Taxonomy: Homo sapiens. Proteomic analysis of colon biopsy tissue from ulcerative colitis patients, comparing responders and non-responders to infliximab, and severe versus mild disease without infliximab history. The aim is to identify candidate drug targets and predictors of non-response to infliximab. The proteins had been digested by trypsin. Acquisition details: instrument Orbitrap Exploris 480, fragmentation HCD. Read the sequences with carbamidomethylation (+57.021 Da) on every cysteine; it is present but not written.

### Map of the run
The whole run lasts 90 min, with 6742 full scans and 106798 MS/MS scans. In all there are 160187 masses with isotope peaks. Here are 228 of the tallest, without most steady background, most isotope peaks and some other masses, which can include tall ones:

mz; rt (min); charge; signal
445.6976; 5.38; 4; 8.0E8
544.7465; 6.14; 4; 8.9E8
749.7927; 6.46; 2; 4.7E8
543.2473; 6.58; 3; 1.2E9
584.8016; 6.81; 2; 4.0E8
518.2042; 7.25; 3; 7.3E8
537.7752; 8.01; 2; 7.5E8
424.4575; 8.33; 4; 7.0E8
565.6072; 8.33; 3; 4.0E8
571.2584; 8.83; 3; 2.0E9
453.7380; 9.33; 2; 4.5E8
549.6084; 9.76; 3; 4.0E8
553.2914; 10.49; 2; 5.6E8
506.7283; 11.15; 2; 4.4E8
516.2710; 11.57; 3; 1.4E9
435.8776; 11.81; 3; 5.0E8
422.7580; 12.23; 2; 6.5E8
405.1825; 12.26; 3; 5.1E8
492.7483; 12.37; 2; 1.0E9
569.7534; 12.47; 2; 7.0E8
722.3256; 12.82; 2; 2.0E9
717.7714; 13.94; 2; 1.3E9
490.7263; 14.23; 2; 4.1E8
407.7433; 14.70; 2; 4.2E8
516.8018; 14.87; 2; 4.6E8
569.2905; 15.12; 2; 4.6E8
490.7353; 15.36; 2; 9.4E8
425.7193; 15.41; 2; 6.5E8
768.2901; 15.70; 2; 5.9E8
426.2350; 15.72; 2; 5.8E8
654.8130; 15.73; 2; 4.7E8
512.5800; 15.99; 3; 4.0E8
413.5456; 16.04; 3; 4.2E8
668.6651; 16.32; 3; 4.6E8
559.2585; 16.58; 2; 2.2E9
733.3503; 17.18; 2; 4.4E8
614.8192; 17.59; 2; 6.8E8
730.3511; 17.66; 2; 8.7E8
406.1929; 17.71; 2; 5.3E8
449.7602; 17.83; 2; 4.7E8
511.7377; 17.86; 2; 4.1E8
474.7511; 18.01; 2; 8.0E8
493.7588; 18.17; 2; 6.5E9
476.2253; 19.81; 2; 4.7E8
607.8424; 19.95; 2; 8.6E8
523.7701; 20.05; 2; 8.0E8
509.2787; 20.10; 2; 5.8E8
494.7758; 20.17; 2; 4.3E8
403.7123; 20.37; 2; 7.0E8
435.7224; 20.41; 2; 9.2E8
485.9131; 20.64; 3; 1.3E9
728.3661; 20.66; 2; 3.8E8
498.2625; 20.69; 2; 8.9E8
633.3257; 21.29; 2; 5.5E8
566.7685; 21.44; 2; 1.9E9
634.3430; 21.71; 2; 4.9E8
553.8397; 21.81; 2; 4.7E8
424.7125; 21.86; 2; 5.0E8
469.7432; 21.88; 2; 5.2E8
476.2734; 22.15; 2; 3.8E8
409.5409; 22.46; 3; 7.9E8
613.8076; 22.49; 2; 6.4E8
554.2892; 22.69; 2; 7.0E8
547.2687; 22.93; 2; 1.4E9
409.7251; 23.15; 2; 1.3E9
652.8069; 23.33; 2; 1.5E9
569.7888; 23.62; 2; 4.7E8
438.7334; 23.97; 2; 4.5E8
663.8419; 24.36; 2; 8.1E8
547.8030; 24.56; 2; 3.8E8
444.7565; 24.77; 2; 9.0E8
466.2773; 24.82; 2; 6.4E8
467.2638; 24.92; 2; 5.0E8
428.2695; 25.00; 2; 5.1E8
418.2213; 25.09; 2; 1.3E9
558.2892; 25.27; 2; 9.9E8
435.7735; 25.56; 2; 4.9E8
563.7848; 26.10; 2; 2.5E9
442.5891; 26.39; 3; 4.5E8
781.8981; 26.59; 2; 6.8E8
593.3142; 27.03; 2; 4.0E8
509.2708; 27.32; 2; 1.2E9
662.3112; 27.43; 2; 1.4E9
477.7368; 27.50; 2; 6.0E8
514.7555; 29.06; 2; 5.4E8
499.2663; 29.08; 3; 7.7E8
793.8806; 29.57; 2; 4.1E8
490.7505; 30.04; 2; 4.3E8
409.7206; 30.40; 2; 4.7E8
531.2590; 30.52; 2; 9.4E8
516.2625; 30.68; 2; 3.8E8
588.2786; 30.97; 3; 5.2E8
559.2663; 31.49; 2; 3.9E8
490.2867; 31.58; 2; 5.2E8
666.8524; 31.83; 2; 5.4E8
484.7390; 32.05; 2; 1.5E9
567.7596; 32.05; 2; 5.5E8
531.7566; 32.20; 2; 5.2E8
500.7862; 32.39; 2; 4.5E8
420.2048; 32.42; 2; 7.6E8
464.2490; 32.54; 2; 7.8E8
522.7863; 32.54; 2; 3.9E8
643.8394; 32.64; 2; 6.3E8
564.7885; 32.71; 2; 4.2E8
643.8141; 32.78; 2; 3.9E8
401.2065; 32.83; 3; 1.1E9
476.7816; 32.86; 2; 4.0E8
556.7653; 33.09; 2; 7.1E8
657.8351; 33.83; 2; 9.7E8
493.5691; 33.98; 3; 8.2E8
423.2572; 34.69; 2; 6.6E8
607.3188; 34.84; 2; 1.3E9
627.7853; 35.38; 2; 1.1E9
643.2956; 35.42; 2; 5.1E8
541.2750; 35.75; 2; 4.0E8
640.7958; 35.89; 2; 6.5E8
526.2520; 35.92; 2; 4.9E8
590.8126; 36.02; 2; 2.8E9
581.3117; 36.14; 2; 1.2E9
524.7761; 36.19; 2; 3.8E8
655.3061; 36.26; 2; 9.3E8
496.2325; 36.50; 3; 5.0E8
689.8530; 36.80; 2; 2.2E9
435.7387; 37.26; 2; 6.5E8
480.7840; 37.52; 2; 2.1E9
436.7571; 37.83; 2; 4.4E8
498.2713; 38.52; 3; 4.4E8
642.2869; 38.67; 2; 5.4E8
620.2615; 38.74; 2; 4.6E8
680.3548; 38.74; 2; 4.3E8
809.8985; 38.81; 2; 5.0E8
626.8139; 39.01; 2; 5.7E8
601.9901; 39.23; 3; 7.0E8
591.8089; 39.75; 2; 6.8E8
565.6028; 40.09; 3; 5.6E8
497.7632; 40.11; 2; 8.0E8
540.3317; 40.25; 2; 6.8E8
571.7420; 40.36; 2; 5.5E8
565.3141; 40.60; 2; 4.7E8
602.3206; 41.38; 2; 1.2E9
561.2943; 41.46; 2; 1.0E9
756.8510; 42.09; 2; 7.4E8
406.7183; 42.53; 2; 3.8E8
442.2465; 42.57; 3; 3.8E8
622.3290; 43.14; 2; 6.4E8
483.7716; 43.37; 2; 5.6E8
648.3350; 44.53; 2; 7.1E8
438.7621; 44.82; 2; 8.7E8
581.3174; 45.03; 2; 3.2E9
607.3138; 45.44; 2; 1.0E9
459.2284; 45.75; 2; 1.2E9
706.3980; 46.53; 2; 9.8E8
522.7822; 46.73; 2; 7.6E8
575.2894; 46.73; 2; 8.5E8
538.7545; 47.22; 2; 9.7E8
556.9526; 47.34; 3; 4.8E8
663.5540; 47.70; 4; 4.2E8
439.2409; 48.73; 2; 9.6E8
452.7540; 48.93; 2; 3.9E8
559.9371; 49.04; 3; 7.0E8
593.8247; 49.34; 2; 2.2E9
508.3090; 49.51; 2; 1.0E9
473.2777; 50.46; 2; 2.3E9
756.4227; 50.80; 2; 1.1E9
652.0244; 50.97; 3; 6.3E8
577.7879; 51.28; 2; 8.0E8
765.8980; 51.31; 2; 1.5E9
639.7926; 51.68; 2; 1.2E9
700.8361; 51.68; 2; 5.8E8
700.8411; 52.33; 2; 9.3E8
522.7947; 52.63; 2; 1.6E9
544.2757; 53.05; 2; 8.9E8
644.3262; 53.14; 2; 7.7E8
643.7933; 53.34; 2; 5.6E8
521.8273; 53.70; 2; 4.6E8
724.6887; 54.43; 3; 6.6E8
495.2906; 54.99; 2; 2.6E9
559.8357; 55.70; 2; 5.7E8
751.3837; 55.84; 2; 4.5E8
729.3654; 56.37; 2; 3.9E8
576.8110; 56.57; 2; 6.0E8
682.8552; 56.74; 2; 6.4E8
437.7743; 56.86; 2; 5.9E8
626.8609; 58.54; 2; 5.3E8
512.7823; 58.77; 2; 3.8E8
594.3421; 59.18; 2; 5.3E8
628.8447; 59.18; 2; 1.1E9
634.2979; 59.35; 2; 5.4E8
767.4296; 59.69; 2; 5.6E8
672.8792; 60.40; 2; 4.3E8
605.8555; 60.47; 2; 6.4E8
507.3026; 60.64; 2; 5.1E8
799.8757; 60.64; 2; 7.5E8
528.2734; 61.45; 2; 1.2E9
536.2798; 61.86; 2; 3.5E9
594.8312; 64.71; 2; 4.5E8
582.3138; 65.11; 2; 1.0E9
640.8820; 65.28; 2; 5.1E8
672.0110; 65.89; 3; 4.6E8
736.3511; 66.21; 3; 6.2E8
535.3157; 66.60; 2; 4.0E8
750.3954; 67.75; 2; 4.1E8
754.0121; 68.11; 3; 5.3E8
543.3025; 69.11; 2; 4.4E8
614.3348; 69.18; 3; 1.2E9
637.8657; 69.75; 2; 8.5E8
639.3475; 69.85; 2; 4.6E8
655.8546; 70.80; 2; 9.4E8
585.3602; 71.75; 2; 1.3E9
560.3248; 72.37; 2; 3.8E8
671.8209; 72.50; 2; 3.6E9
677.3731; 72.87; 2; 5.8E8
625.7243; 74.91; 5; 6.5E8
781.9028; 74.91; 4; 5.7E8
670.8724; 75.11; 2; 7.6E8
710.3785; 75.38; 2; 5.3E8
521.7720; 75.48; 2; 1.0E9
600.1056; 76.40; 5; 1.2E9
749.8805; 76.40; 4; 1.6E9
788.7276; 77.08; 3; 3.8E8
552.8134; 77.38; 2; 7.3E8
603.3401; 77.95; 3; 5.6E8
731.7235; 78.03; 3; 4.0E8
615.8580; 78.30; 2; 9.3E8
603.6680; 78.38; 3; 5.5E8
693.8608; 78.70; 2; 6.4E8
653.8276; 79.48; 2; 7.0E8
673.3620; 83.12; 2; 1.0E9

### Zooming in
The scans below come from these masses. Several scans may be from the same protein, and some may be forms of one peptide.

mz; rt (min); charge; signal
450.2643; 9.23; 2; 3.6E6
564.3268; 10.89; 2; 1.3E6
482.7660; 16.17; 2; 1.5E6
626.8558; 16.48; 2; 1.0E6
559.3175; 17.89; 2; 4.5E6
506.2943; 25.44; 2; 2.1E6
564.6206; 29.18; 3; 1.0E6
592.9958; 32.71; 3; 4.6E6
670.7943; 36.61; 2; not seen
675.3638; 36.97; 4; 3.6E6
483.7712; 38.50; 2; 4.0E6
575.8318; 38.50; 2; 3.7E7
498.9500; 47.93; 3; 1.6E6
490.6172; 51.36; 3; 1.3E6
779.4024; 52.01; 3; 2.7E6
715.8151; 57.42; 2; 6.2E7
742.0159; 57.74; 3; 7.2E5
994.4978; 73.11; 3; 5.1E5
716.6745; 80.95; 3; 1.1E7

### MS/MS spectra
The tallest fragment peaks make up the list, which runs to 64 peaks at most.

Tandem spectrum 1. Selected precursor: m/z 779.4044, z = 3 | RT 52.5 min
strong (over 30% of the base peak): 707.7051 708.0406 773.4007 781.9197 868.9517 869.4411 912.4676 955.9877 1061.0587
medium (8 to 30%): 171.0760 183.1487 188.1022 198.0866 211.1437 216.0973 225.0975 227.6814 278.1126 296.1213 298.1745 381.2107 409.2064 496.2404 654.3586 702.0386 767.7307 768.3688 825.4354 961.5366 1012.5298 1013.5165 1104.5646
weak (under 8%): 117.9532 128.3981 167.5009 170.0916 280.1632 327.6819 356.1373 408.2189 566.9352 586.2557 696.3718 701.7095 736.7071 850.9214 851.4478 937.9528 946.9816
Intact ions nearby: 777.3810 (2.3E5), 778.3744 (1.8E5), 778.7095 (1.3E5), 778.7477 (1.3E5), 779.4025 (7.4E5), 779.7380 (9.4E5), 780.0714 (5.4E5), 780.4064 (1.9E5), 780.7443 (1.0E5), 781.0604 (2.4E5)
Possible identities:
  QSPLSSSSPFSNRPPLPPTPSR (90%)
Fragment matches: y6 654.3586, y6(2+) 327.6819, y9 +PPL 961.5366, y14(2+) 781.9197, y15(2+) +S 825.4354, y16(2+) +S 868.9517, y17(2+) +S 912.4676, y18(2+) +S 955.9877, y19(2+) +L 1012.5298, y20(2+) +P 1061.0587, y20(3+) 707.7051, y21(2+) +S 1104.5646, b2 +QS 216.0973, y18-H2O(2+) 946.9816, b2-H2O 198.0866, b3-NH3 296.1213, b4-H2O 408.2189, b4-NH3 409.2064, b5-NH3 496.2404, a2 188.1022, parent-H2O(3+) 773.4007, internal-PL-CO 183.1487, internal-PL 211.1437, internal-SPL-H2O 280.1632, internal-SPL 298.1745, y20(3+) iso1 708.0406

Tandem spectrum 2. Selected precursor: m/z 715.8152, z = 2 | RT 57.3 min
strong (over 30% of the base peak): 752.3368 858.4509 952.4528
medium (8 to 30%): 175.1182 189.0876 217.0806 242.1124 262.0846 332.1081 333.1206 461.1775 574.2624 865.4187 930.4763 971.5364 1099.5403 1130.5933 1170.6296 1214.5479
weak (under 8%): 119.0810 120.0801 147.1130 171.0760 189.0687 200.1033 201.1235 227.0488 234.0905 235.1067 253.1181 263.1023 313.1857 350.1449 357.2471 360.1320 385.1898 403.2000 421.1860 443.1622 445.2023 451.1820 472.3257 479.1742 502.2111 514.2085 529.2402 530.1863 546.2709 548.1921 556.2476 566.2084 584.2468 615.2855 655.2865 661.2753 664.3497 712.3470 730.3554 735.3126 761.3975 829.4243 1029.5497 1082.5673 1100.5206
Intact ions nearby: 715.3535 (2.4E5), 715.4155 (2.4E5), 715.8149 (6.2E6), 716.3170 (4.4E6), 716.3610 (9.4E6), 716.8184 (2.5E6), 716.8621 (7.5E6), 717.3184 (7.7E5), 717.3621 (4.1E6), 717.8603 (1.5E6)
Possible identities:
  SEDFSLPAYMDR (99%)
Fragment matches: y1 +R 175.1182, y3 +MD 421.1860, y4 +Y 584.2468, y5 +A 655.2865, y6 +P 752.3368, y7 +L 865.4187, y8 +S 952.4528, y10 +DF 1214.5479, b2 +SE 217.0806, b3 +D 332.1081, b4 +F 479.1742, b5 +S 566.2084, y6-NH3 735.3126, b5-H2O 548.1921, b6-H2O 661.2753, a2 189.0876, a4 451.1820, internal-SL 201.1235, internal-FS 235.1067, internal-DF 263.1023, F immonium 120.0801
Likely interfering peptide: TCAQLPPCFPIK, 2+, precursor 716.36. Ions: y1 147.1130, b2 262.0846, b3 333.1206, y3 357.2471, b4 461.1775, b5 574.2624, y5 664.3497, y6 761.3975, y7 858.4509, y8 971.5364, y10 1170.6296

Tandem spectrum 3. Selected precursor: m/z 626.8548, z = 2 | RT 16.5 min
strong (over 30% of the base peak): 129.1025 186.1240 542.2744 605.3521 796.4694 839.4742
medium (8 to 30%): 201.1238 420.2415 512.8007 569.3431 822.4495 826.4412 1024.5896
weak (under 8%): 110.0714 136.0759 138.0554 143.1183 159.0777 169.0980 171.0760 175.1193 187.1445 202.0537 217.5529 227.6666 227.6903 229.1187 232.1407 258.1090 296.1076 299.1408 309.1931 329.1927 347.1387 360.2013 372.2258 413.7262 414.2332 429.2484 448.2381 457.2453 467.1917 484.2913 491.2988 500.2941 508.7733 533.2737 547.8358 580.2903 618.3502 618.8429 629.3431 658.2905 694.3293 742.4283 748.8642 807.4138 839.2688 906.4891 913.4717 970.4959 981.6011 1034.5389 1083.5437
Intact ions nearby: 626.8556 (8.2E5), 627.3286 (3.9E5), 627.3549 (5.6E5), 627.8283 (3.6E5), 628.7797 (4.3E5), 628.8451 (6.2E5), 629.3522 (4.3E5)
Possible identities:
  DIGKPIEK(+43.01)GPR (90%)
Fragment matches: y1 +R 175.1193, y3 +GP 329.1927, y4 +K(+43.01) 500.2941, y5 +E 629.3431, y6 +I 742.4283, y7 +P 839.4742, y7(2+) 420.2415, y8(2+) +K 484.2913, y9 +G 1024.5896, y9(2+) 512.8007, y10(2+) +I 569.3431, b2 +DI 229.1187, b4 +GK 414.2332, y7-NH3 822.4495, a2 201.1238, parent-NH3(2+) 618.3502

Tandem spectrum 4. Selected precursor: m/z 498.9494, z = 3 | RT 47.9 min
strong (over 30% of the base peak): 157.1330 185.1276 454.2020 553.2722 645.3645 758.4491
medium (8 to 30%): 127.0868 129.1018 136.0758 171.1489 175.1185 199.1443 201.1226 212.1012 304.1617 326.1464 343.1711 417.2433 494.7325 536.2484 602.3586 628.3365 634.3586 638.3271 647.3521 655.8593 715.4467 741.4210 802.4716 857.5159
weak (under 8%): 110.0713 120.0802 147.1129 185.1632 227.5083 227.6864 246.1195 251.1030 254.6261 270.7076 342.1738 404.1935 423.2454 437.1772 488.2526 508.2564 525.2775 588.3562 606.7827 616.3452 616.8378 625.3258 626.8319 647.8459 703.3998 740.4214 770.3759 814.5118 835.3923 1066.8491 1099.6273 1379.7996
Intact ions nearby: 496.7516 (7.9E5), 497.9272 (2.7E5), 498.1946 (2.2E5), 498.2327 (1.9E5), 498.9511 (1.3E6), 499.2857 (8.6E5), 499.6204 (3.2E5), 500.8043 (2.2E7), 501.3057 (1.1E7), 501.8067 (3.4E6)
Possible identities:
  AIPNNQVLGK(+43.01)IER (90%)
Fragment matches: y1 +R 175.1185, y2 +E 304.1617, y3 +I 417.2433, y5 +GK(+43.01) 645.3645, y6 +L 758.4491, y7 +V 857.5159, y9 +NQ 1099.6273, y11(2+) +PN 655.8593, b2 +AI 185.1276, b6 638.3271, y5-NH3 628.3365, y6-NH3 741.4210, y11-NH3(2+) 647.3521, y12-H2O(2+) 703.3998, a2 157.1330, internal-PN 212.1012, internal-PNN 326.1464, internal-NQV 342.1738, internal-PNNQ 454.2020, internal-PNNQV 553.2722

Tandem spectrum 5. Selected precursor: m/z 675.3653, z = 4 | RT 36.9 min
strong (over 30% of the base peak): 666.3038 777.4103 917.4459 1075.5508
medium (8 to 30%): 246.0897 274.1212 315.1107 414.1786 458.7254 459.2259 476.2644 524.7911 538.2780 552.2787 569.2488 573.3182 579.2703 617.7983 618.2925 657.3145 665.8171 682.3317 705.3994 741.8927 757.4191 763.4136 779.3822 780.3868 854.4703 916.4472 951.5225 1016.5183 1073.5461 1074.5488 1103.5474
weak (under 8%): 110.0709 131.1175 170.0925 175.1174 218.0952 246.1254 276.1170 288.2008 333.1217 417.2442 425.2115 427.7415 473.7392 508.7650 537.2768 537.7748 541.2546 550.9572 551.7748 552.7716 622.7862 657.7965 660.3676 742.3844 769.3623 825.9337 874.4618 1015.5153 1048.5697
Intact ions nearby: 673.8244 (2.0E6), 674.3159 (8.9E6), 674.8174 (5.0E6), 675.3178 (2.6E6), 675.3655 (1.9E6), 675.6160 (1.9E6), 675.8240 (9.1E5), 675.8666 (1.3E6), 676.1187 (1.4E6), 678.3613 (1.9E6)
Possible identities:
  SGPRPPLPPDRPSAGAPPPPPPSTSIR (90%)
Fragment matches: y1 +R 175.1174, y2 +I 288.2008, y6 660.3676, y7 +P 757.4191, y8 +P 854.4703, y8(2+) 427.7415, y9 +P 951.5225, y9(2+) 476.2644, y10 +P 1048.5697, y10(2+) 524.7911, y11(2+) +P 573.3182, b7 705.3994, b15(2+) 741.8927, b16(2+) +A 777.4103, b17(2+) +P 825.9337, b17(3+) 550.9572, b18(2+) +P 874.4618, internal-STS 276.1170
Likely interfering peptide: NMSVHLSPCFR, 2+, precursor 674.32. Ions: b2 246.0897, b3 333.1217, b5 569.2488, y4 579.2703, y5 666.3038, b6 682.3317, b7 769.3623, y6 779.3822, y7 916.4472, y8 1015.5153

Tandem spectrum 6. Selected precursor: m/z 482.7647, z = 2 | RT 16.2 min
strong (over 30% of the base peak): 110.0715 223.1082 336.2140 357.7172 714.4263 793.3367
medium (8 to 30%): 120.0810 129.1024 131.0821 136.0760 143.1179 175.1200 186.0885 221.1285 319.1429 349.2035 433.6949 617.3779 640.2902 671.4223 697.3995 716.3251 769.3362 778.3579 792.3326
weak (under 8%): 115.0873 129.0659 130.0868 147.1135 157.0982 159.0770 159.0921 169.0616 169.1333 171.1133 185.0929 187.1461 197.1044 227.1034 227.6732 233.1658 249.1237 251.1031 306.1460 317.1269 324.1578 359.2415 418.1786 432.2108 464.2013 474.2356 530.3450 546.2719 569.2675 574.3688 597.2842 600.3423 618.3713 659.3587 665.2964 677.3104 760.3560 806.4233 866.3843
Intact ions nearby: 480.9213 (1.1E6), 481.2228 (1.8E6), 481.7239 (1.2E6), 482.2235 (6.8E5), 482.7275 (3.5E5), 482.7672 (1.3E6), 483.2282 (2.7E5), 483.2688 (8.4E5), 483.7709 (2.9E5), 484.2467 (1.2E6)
Possible identities:
  SYPSK(+43.01)LAR (90%)
Fragment matches: y1 +R 175.1200, y3 +LA 359.2415, y4 +K(+43.01) 530.3450, y5 +S 617.3779, y6 +P 714.4263, y6(2+) 357.7172, b2 +SY 251.1031, y5-NH3 600.3423, y6-NH3 697.3995, y6-NH3(2+) 349.2035, a2 223.1082, internal-PS-CO 157.0982, internal-PS 185.0929, Y immonium 136.0760

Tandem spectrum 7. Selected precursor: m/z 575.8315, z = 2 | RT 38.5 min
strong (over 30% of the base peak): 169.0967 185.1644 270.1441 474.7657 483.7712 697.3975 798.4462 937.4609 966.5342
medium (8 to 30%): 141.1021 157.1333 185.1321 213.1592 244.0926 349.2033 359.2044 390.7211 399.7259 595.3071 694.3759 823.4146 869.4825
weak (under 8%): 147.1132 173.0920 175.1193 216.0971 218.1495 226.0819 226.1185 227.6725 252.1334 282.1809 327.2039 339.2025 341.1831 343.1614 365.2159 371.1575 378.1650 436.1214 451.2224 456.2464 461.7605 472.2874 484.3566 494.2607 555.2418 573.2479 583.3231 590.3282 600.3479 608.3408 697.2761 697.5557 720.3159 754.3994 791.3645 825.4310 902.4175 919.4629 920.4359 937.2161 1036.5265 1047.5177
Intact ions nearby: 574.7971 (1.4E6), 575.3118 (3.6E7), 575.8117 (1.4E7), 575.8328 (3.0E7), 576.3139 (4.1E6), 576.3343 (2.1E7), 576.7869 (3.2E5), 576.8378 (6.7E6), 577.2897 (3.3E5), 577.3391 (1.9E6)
Possible identities:
  ALPATPQLPSR (99%)
Fragment matches: y1 +R 175.1193, y3 +PS 359.2044, y4 +L 472.2874, y5 +Q 600.3479, y6 +P 697.3975, y6(2+) 349.2033, y7 +T 798.4462, y7(2+) 399.7259, y8 +A 869.4825, y9 +P 966.5342, y9(2+) 483.7712, b3 +ALP 282.1809, y5-NH3 583.3231, y7-H2O(2+) 390.7211, y9-H2O(2+) 474.7657, a2 157.1333, internal-PA-CO 141.1021, internal-PA 169.0967, internal-AT 173.0920, internal-PQ 226.1185, internal-PAT-H2O 252.1334, internal-PAT 270.1441, internal-PQL 339.2025, internal-PATPQL 608.3408

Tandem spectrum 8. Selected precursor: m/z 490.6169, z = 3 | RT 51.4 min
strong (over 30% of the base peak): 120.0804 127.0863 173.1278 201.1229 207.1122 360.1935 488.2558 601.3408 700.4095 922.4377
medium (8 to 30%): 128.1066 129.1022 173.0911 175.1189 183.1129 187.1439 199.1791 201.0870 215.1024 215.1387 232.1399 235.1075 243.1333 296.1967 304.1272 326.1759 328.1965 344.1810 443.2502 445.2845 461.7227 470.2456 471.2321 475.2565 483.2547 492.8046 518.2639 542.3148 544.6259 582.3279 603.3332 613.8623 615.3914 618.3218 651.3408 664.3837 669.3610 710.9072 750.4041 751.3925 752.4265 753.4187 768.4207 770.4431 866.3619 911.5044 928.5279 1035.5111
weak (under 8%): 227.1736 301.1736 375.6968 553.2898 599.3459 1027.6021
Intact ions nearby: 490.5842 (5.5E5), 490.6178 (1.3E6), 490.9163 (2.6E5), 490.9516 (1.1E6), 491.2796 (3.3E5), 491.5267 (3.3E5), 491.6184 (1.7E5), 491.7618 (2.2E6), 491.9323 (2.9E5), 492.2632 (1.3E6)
Possible identities:
  VTLEVGK(+43.01)VIQQGR (90%)
Fragment matches: y1 +R 175.1189, y2 +G 232.1399, y3 +Q 360.1935, y4 +Q 488.2558, y5 +I 601.3408, y5(2+) 301.1736, y6 +V 700.4095, y8 +GK(+43.01) 928.5279, y9 +V 1027.6021, b2 +VT 201.1229, b4 +LE 443.2502, b5 +V 542.3148, b6 +G 599.3459, b7 +K(+43.01) 770.4431, y4-H2O 470.2456, y4-NH3 471.2321, y8-NH3 911.5044, b2-H2O 183.1129, b3-H2O 296.1967, b7-H2O 752.4265, b7-NH3 753.4187, a2 173.1278, internal-TL-CO 187.1439, internal-TL 215.1387, internal-LE 243.1333, internal-VGK(+43.01) 328.1965, internal-TLE 344.1810

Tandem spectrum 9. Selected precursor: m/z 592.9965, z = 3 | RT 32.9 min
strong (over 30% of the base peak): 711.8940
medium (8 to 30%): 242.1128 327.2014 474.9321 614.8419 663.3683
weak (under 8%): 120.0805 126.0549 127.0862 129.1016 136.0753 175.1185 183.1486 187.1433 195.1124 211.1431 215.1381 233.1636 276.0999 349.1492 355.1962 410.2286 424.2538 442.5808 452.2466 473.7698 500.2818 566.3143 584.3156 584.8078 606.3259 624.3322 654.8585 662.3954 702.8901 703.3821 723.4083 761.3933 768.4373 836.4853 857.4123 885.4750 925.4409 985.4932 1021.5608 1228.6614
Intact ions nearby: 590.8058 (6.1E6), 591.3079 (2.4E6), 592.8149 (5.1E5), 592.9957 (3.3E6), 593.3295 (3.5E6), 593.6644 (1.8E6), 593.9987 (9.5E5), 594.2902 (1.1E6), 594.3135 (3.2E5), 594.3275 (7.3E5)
Possible identities:
  SGPLPPPPSERPPPPVR (90%)
Fragment matches: y1 +R 175.1185, y6 662.3954, y10(2+) 566.3143, y11(2+) +P 614.8419, y12(2+) +P 663.3683, y13(2+) +P 711.8940, y14(2+) +L 768.4373, b3 +SGP 242.1128, b4 +L 355.1962, b5 +P 452.2466, y11-NH3(2+) 606.3259, y12-NH3(2+) 654.8585, y13-H2O(2+) 702.8901, y13-NH3(2+) 703.3821, a4 327.2014, a5 424.2538, internal-PL-CO 183.1486, internal-PP 195.1124, internal-PL 211.1431

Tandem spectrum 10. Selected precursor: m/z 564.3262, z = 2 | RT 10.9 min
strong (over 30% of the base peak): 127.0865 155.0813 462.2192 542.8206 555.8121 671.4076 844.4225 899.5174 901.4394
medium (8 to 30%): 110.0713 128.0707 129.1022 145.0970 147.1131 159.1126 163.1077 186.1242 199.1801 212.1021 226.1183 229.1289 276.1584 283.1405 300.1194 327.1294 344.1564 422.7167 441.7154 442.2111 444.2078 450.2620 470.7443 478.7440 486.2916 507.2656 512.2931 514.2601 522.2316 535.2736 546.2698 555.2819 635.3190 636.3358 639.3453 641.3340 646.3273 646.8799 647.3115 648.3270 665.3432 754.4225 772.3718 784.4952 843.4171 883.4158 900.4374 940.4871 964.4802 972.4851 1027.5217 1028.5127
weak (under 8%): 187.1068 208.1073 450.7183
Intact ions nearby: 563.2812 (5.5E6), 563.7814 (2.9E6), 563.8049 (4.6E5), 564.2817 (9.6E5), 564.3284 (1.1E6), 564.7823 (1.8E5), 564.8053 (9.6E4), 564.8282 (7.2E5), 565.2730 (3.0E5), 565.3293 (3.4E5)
Possible identities:
  GK(+43.01)DIGKPIEK (60%)
  (+43.01)-GKDIGKPIEK (30%)
The site of the modification is ambiguous.
Fragment matches for the first candidate: y1 +K 147.1131, y2 +E 276.1584, y4 +PI 486.2916, y6 +GK 671.4076, y7 +I 784.4952, y8 +D 899.5174, y8(2+) 450.2620, b2 +GK(+43.01) 229.1289, b3 +D 344.1564, b5 +IG 514.2601, y1-H2O 129.1022, b2-NH3 212.1021, b3-NH3 327.1294, parent-NH3(2+) 555.8121

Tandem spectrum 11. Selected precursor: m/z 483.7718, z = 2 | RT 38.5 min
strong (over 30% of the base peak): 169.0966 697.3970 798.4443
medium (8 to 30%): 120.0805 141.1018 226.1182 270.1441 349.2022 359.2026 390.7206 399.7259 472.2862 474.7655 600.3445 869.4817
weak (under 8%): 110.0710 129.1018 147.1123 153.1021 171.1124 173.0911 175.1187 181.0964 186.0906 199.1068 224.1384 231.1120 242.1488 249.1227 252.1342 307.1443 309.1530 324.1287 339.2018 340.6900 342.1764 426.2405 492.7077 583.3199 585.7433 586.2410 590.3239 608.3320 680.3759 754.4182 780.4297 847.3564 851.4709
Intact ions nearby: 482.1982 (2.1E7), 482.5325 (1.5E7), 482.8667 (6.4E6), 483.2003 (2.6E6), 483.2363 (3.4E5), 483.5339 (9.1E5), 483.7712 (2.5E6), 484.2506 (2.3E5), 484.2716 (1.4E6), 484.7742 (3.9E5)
Compared with scan 7, the neutral mass is about 184.12 Da lighter. The two peak together, so the shorter may have broken off the longer in the ion source. Recurring here: scan 7's y3, y4, y5, y6, y6(2+), y7, y7(2+) and y8.
Possible identities:
  PATPQLPSR (99%)
Fragment matches: y1 +R 175.1187, y3 +PS 359.2026, y4 +L 472.2862, y5 +Q 600.3445, y6 +P 697.3970, y6(2+) 349.2022, y7 +T 798.4443, y7(2+) 399.7259, y8 +A 869.4817, b2 +PA 169.0966, b3 +T 270.1441, y3-NH3 342.1764, y5-NH3 583.3199, y6-NH3 680.3759, y6-NH3(2+) 340.6900, y7-H2O 780.4297, y7-H2O(2+) 390.7206, y8-H2O 851.4709, y8-H2O(2+) 426.2405, b3-H2O 252.1342, b6-H2O 590.3239, a2 141.1018, a3 242.1488, parent-H2O(2+) 474.7655, internal-TP-CO 171.1124, internal-AT 173.0911, internal-TP-H2O 181.0964, internal-TP 199.1068, internal-PQ 226.1182, internal-PQL 339.2018

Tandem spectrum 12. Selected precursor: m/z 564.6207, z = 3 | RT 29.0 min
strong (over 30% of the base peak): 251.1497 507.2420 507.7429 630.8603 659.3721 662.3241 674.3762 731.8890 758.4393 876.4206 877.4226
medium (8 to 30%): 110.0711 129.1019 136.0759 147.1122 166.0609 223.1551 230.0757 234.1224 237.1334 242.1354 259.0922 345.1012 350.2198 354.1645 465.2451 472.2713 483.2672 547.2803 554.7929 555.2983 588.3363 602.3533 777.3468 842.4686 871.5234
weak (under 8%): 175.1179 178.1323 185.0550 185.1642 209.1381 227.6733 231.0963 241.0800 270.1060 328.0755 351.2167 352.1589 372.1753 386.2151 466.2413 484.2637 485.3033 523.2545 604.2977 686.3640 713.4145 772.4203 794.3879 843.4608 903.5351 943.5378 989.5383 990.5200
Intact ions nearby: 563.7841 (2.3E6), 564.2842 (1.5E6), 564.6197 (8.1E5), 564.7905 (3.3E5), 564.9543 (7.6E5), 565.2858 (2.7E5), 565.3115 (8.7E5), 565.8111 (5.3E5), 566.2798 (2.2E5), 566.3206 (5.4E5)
Possible identities:
  DNDSGGSRPPLLPPGGR (99%)
Fragment matches: y1 +R 175.1179, y4 +PGG 386.2151, y5 +P 483.2672, y5(2+) 242.1354, y9 903.5351, y12(2+) +GSR 602.3533, y13(2+) +G 630.8603, y14(2+) +S 674.3762, y15(2+) +D 731.8890, b2 +DN 230.0757, b3 +D 345.1012, y5-NH3 466.2413, b3-NH3 328.0755
Likely interfering peptide: EELVAEQALK, 2+, precursor 565.31. Ions: y1 147.1122, b2 259.0922, b3 372.1753, y5 588.3363, y6 659.3721, y7 758.4393, y8 871.5234

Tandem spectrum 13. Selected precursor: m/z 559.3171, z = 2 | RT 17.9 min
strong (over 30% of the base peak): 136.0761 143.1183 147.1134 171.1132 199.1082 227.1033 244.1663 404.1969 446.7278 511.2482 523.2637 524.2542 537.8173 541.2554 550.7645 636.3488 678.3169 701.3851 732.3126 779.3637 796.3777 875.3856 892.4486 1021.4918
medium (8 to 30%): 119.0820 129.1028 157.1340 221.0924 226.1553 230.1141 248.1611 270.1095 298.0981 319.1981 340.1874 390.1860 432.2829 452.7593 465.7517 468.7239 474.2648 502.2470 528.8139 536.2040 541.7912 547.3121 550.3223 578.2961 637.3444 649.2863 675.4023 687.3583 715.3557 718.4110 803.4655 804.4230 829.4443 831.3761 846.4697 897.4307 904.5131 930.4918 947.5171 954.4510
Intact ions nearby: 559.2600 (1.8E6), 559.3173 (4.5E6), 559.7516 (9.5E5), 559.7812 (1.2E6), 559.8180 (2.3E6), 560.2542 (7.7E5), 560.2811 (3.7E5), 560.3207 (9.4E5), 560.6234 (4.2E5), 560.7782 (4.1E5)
Possible identities:
  GLTQK(+43.01)DLATK (90%)
Fragment matches: y1 +K 147.1134, y2 +T 248.1611, y3 +A 319.1981, y4 +L 432.2829, y5 +D 547.3121, y6 +K(+43.01) 718.4110, y7 +Q 846.4697, y8 +T 947.5171, y8(2+) 474.2648, b2 +GL 171.1132, y1-H2O 129.1028, y6-NH3 701.3851, y7-NH3 829.4443, y8-NH3 930.4918, y8-NH3(2+) 465.7517, a2 143.1183, a3 244.1663

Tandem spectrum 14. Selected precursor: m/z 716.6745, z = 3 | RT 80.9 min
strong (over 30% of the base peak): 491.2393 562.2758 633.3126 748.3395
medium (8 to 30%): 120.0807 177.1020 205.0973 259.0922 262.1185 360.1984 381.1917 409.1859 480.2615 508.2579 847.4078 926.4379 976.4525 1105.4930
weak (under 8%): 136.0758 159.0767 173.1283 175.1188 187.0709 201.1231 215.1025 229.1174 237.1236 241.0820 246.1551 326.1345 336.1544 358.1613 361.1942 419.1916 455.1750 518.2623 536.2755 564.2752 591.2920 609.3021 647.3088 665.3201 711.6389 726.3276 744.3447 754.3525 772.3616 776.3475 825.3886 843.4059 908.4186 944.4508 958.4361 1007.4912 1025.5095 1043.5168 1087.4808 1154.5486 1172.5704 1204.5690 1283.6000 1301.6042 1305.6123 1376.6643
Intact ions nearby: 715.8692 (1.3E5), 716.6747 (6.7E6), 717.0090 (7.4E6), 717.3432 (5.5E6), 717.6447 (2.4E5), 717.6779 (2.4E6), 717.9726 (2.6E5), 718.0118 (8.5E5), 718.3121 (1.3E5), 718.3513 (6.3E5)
Possible identities: unknown

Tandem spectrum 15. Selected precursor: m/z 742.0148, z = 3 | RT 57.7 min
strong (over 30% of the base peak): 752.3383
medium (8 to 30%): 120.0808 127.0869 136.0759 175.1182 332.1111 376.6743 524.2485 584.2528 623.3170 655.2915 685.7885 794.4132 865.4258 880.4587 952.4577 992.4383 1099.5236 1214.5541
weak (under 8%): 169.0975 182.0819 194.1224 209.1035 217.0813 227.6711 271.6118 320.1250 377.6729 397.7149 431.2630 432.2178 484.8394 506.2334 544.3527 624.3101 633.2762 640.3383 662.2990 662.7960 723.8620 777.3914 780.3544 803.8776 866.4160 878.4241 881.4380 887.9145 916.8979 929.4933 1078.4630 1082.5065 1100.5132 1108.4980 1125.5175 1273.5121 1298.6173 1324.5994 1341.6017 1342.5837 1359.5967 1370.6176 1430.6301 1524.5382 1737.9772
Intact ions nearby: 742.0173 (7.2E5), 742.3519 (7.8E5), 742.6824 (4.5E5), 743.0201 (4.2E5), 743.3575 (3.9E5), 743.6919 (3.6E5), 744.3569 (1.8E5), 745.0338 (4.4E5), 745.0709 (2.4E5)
Relative to scan 2, the neutral mass is about 793.41 Da heavier. Recurring here: scan 2's y1, y4, y5, y6, y7, y8 and y10. Shifted by that mass: that scan's b3 to 1125.5175 (b10 here).
Possible identities:
  AHESVVK(+43.01)SEDFSLPAYMDR (90%)
Fragment matches: y1 +R 175.1182, y4 +YMD 584.2528, y5 +A 655.2915, y6 +P 752.3383, y6(2+) 376.6743, y7 +L 865.4258, y8 +S 952.4577, y9 +F 1099.5236, y10 +D 1214.5541, y12 +SE 1430.6301, b2 +AH 209.1035, b5 +ESV 524.2485, b6 +V 623.3170, b7 +K(+43.01) 794.4132, b7(2+) 397.7149, b8 +S 881.4380, b10 +ED 1125.5175, y9-NH3 1082.5065, b5-H2O 506.2334, b7-NH3 777.3914, b8-H2O(2+) 432.2178, b10-NH3 1108.4980, b12-H2O 1341.6017, b12-NH3 1342.5837, internal-PA 169.0975, internal-ES 217.0813, internal-SED 332.1111, F immonium 120.0808, Y immonium 136.0759

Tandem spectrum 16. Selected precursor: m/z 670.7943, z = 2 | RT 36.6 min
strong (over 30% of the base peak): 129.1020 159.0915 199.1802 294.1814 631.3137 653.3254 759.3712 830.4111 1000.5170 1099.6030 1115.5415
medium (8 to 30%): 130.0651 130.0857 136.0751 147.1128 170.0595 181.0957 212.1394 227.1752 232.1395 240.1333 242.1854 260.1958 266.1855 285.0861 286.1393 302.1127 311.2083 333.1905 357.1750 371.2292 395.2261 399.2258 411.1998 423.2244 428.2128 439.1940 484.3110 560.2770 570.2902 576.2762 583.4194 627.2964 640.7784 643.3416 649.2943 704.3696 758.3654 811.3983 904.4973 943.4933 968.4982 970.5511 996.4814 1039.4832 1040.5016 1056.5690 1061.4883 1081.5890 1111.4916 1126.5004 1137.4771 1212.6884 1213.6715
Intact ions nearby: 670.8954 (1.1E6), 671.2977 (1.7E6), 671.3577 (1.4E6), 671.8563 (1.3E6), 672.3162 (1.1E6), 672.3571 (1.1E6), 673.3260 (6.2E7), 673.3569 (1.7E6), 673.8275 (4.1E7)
Possible identities:
  WDYEK(+43.01)NEWK (35%)
Fragment matches: y1 +K 147.1128, y2 +W 333.1905, y4 +NE 576.2762, y7 +YEK(+43.01) 1039.4832, b2 +WD 302.1127, y1-H2O 129.1020, y1-NH3 130.0857, y8-NH3 1137.4771, Y immonium 136.0751, W immonium 159.0915

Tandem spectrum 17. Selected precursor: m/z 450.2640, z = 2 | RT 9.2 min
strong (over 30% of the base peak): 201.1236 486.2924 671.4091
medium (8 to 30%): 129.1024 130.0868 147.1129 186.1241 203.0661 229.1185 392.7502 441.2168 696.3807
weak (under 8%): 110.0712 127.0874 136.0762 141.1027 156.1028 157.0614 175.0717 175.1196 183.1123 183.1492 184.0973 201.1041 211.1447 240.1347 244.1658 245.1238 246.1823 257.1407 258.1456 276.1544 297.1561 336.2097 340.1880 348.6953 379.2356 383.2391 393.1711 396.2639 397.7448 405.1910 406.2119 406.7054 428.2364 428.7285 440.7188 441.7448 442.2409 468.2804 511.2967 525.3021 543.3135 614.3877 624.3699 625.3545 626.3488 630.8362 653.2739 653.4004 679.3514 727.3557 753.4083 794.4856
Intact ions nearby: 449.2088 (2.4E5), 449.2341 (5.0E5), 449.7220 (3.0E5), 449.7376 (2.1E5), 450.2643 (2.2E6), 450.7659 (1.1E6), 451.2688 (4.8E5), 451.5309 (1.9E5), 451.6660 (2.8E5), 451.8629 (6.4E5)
Against scan 3, the neutral mass is about 353.18 Da lighter. The peaks in common include that scan's b2. Moved by the same mass, divided by the ion's charge: scan 3's y4 to 147.1129 (y1 here), y5 to 276.1544 (y2 here), y7 to 486.2924 (y4 here), y9 to 671.4091 (y6 here), y9(2+) to 336.2097 (y6(2+) here).
Possible identities:
  DIGKPIEK (99%)
Fragment matches: y1 +K 147.1129, y2 +E 276.1544, y4 +PI 486.2924, y5 +K 614.3877, y6 +G 671.4091, y6(2+) 336.2097, y7(2+) +I 392.7502, b2 +DI 229.1185, b6 624.3699, b7 +E 753.4083, y1-H2O 129.1024, y1-NH3 130.0868, y4-H2O 468.2804, y6-H2O 653.4004, a2 201.1236, a3 258.1456, internal-PI-CO 183.1492, internal-GK 186.1241, internal-PI 211.1447, internal-PIE 340.1880, internal-IGKP 396.2639

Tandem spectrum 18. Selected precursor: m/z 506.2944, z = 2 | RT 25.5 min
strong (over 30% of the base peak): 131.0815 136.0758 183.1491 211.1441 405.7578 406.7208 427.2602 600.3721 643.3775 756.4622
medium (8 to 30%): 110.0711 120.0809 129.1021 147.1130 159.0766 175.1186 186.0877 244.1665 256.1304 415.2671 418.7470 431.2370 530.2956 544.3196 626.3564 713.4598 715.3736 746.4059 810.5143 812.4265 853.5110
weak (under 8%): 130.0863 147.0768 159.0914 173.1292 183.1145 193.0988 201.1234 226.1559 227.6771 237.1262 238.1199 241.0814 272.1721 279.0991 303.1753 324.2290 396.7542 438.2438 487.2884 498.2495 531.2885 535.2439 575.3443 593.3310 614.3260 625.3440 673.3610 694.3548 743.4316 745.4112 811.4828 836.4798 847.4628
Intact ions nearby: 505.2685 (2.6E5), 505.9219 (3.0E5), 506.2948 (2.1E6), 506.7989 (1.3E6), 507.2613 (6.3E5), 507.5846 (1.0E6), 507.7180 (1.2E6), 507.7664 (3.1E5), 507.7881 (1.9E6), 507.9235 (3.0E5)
Possible identities:
  SAPILDK(+43.01)PK (90%)
Fragment matches: y1 +K 147.1130, y2 +P 244.1665, y3 +K(+43.01) 415.2671, y4 +D 530.2956, y5 +L 643.3775, y6 +I 756.4622, y7 +P 853.5110, y7(2+) 427.2602, b2 +SA 159.0766, b3 +P 256.1304, y1-H2O 129.1021, y1-NH3 130.0863, y2-H2O 226.1559, y5-NH3 626.3564, y7-NH3 836.4798, y7-NH3(2+) 418.7470, b3-H2O 238.1199, b8-H2O 847.4628, a2 131.0815, internal-PI-CO 183.1491, internal-PI 211.1441, internal-PIL 324.2290

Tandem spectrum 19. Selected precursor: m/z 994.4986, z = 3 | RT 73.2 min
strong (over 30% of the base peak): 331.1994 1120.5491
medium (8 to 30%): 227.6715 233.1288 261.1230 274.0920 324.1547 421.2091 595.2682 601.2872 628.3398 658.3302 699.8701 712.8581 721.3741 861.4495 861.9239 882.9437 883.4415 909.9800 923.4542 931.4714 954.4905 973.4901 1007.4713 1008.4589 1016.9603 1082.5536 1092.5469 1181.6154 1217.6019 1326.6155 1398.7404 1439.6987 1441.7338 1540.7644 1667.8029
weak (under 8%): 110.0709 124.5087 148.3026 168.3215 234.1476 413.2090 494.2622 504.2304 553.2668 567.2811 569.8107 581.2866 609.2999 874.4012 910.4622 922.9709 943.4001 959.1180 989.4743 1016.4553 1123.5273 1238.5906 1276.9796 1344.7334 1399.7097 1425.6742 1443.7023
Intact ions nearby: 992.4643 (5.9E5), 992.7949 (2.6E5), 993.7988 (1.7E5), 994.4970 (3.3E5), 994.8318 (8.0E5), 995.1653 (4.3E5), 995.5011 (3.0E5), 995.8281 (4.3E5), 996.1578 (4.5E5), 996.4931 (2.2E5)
Possible identities:
  FYFHPISDLPPPEPYVQTTK(+43.01)SYPSK (90%)
Fragment matches: y2 +SK 234.1476, y3 +P 331.1994, y4 +Y 494.2622, y5 +S 581.2866, y8 +TTK(+43.01) 954.4905, y9 +Q 1082.5536, y10 +V 1181.6154, y12 +PY 1441.7338, y12(2+) 721.3741, y14 +PE 1667.8029, y15(2+) +P 882.9437, y16(2+) +P 931.4714, b4 595.2682, b8 1007.4713, b8(2+) 504.2304, b9 +L 1120.5491, b10 +P 1217.6019, b10(2+) 609.2999, b13 +PPE 1540.7644, y12-NH3(2+) 712.8581, y16-NH3(2+) 922.9709, a9 1092.5469, internal-PY-CO 233.1288, internal-PY 261.1230, internal-PPE 324.1547, internal-PPPE 421.2091, H immonium 110.0709, y15(2+) iso1 883.4415

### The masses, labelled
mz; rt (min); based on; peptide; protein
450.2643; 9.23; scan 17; DIGKPIEK; EDF1
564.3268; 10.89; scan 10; GK(+43.01)DIGKPIEK (site uncertain); EDF1
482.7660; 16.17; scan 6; SYPSK(+43.01)LAR; WIPF1
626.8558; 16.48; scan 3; DIGKPIEK(+43.01)GPR; EDF1
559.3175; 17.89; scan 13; GLTQK(+43.01)DLATK; EDF1
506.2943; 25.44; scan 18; SAPILDK(+43.01)PK; WIPF1
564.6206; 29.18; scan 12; DNDSGGSRPPLLPPGGR; WIPF1
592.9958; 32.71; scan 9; SGPLPPPPSERPPPPVR; WIPF1
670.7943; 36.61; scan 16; WDYEK(+43.01)NEWK (only a guess); COX4I1, if the peptide is right
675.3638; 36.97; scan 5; SGPRPPLPPDRPSAGAPPPPPPSTSIR; WIPF1
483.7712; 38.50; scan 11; PATPQLPSR; WIPF1
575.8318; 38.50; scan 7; ALPATPQLPSR; WIPF1
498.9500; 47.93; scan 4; AIPNNQVLGK(+43.01)IER; EDF1
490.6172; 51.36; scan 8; VTLEVGK(+43.01)VIQQGR; EDF1
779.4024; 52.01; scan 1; QSPLSSSSPFSNRPPLPPTPSR; WIPF1
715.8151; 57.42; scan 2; SEDFSLPAYMDR; COX4I1
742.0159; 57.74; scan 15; AHESVVK(+43.01)SEDFSLPAYMDR; COX4I1
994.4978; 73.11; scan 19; FYFHPISDLPPPEPYVQTTK(+43.01)SYPSK; WIPF1
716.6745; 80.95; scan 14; not assigned; -

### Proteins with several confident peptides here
- Scans 1, 5, 6, 7, 9, 11, 12, 18 and 19: 9 peptides of WAS/WASL-interacting protein family member 1 (WIPF1, O43516). These scans cover residues 55-63, 118-134, 237-258, 354-370, 394-404, 412-438 and 454-481 of its 503 residues.
- Scans 2 and 15: 2 peptides of Cytochrome c oxidase subunit 4 isoform 1, mitochondrial (COX4I1, P13073). These scans cover residues 23-41 of its 169 residues. Scan 16 may belong here too.
- Scans 3, 4, 8, 10, 13 and 17: 6 peptides of Endothelial differentiation-related factor 1 (EDF1, O60869). These scans cover residues 73-85, 89-98, 114-126 and 134-146 of its 148 residues.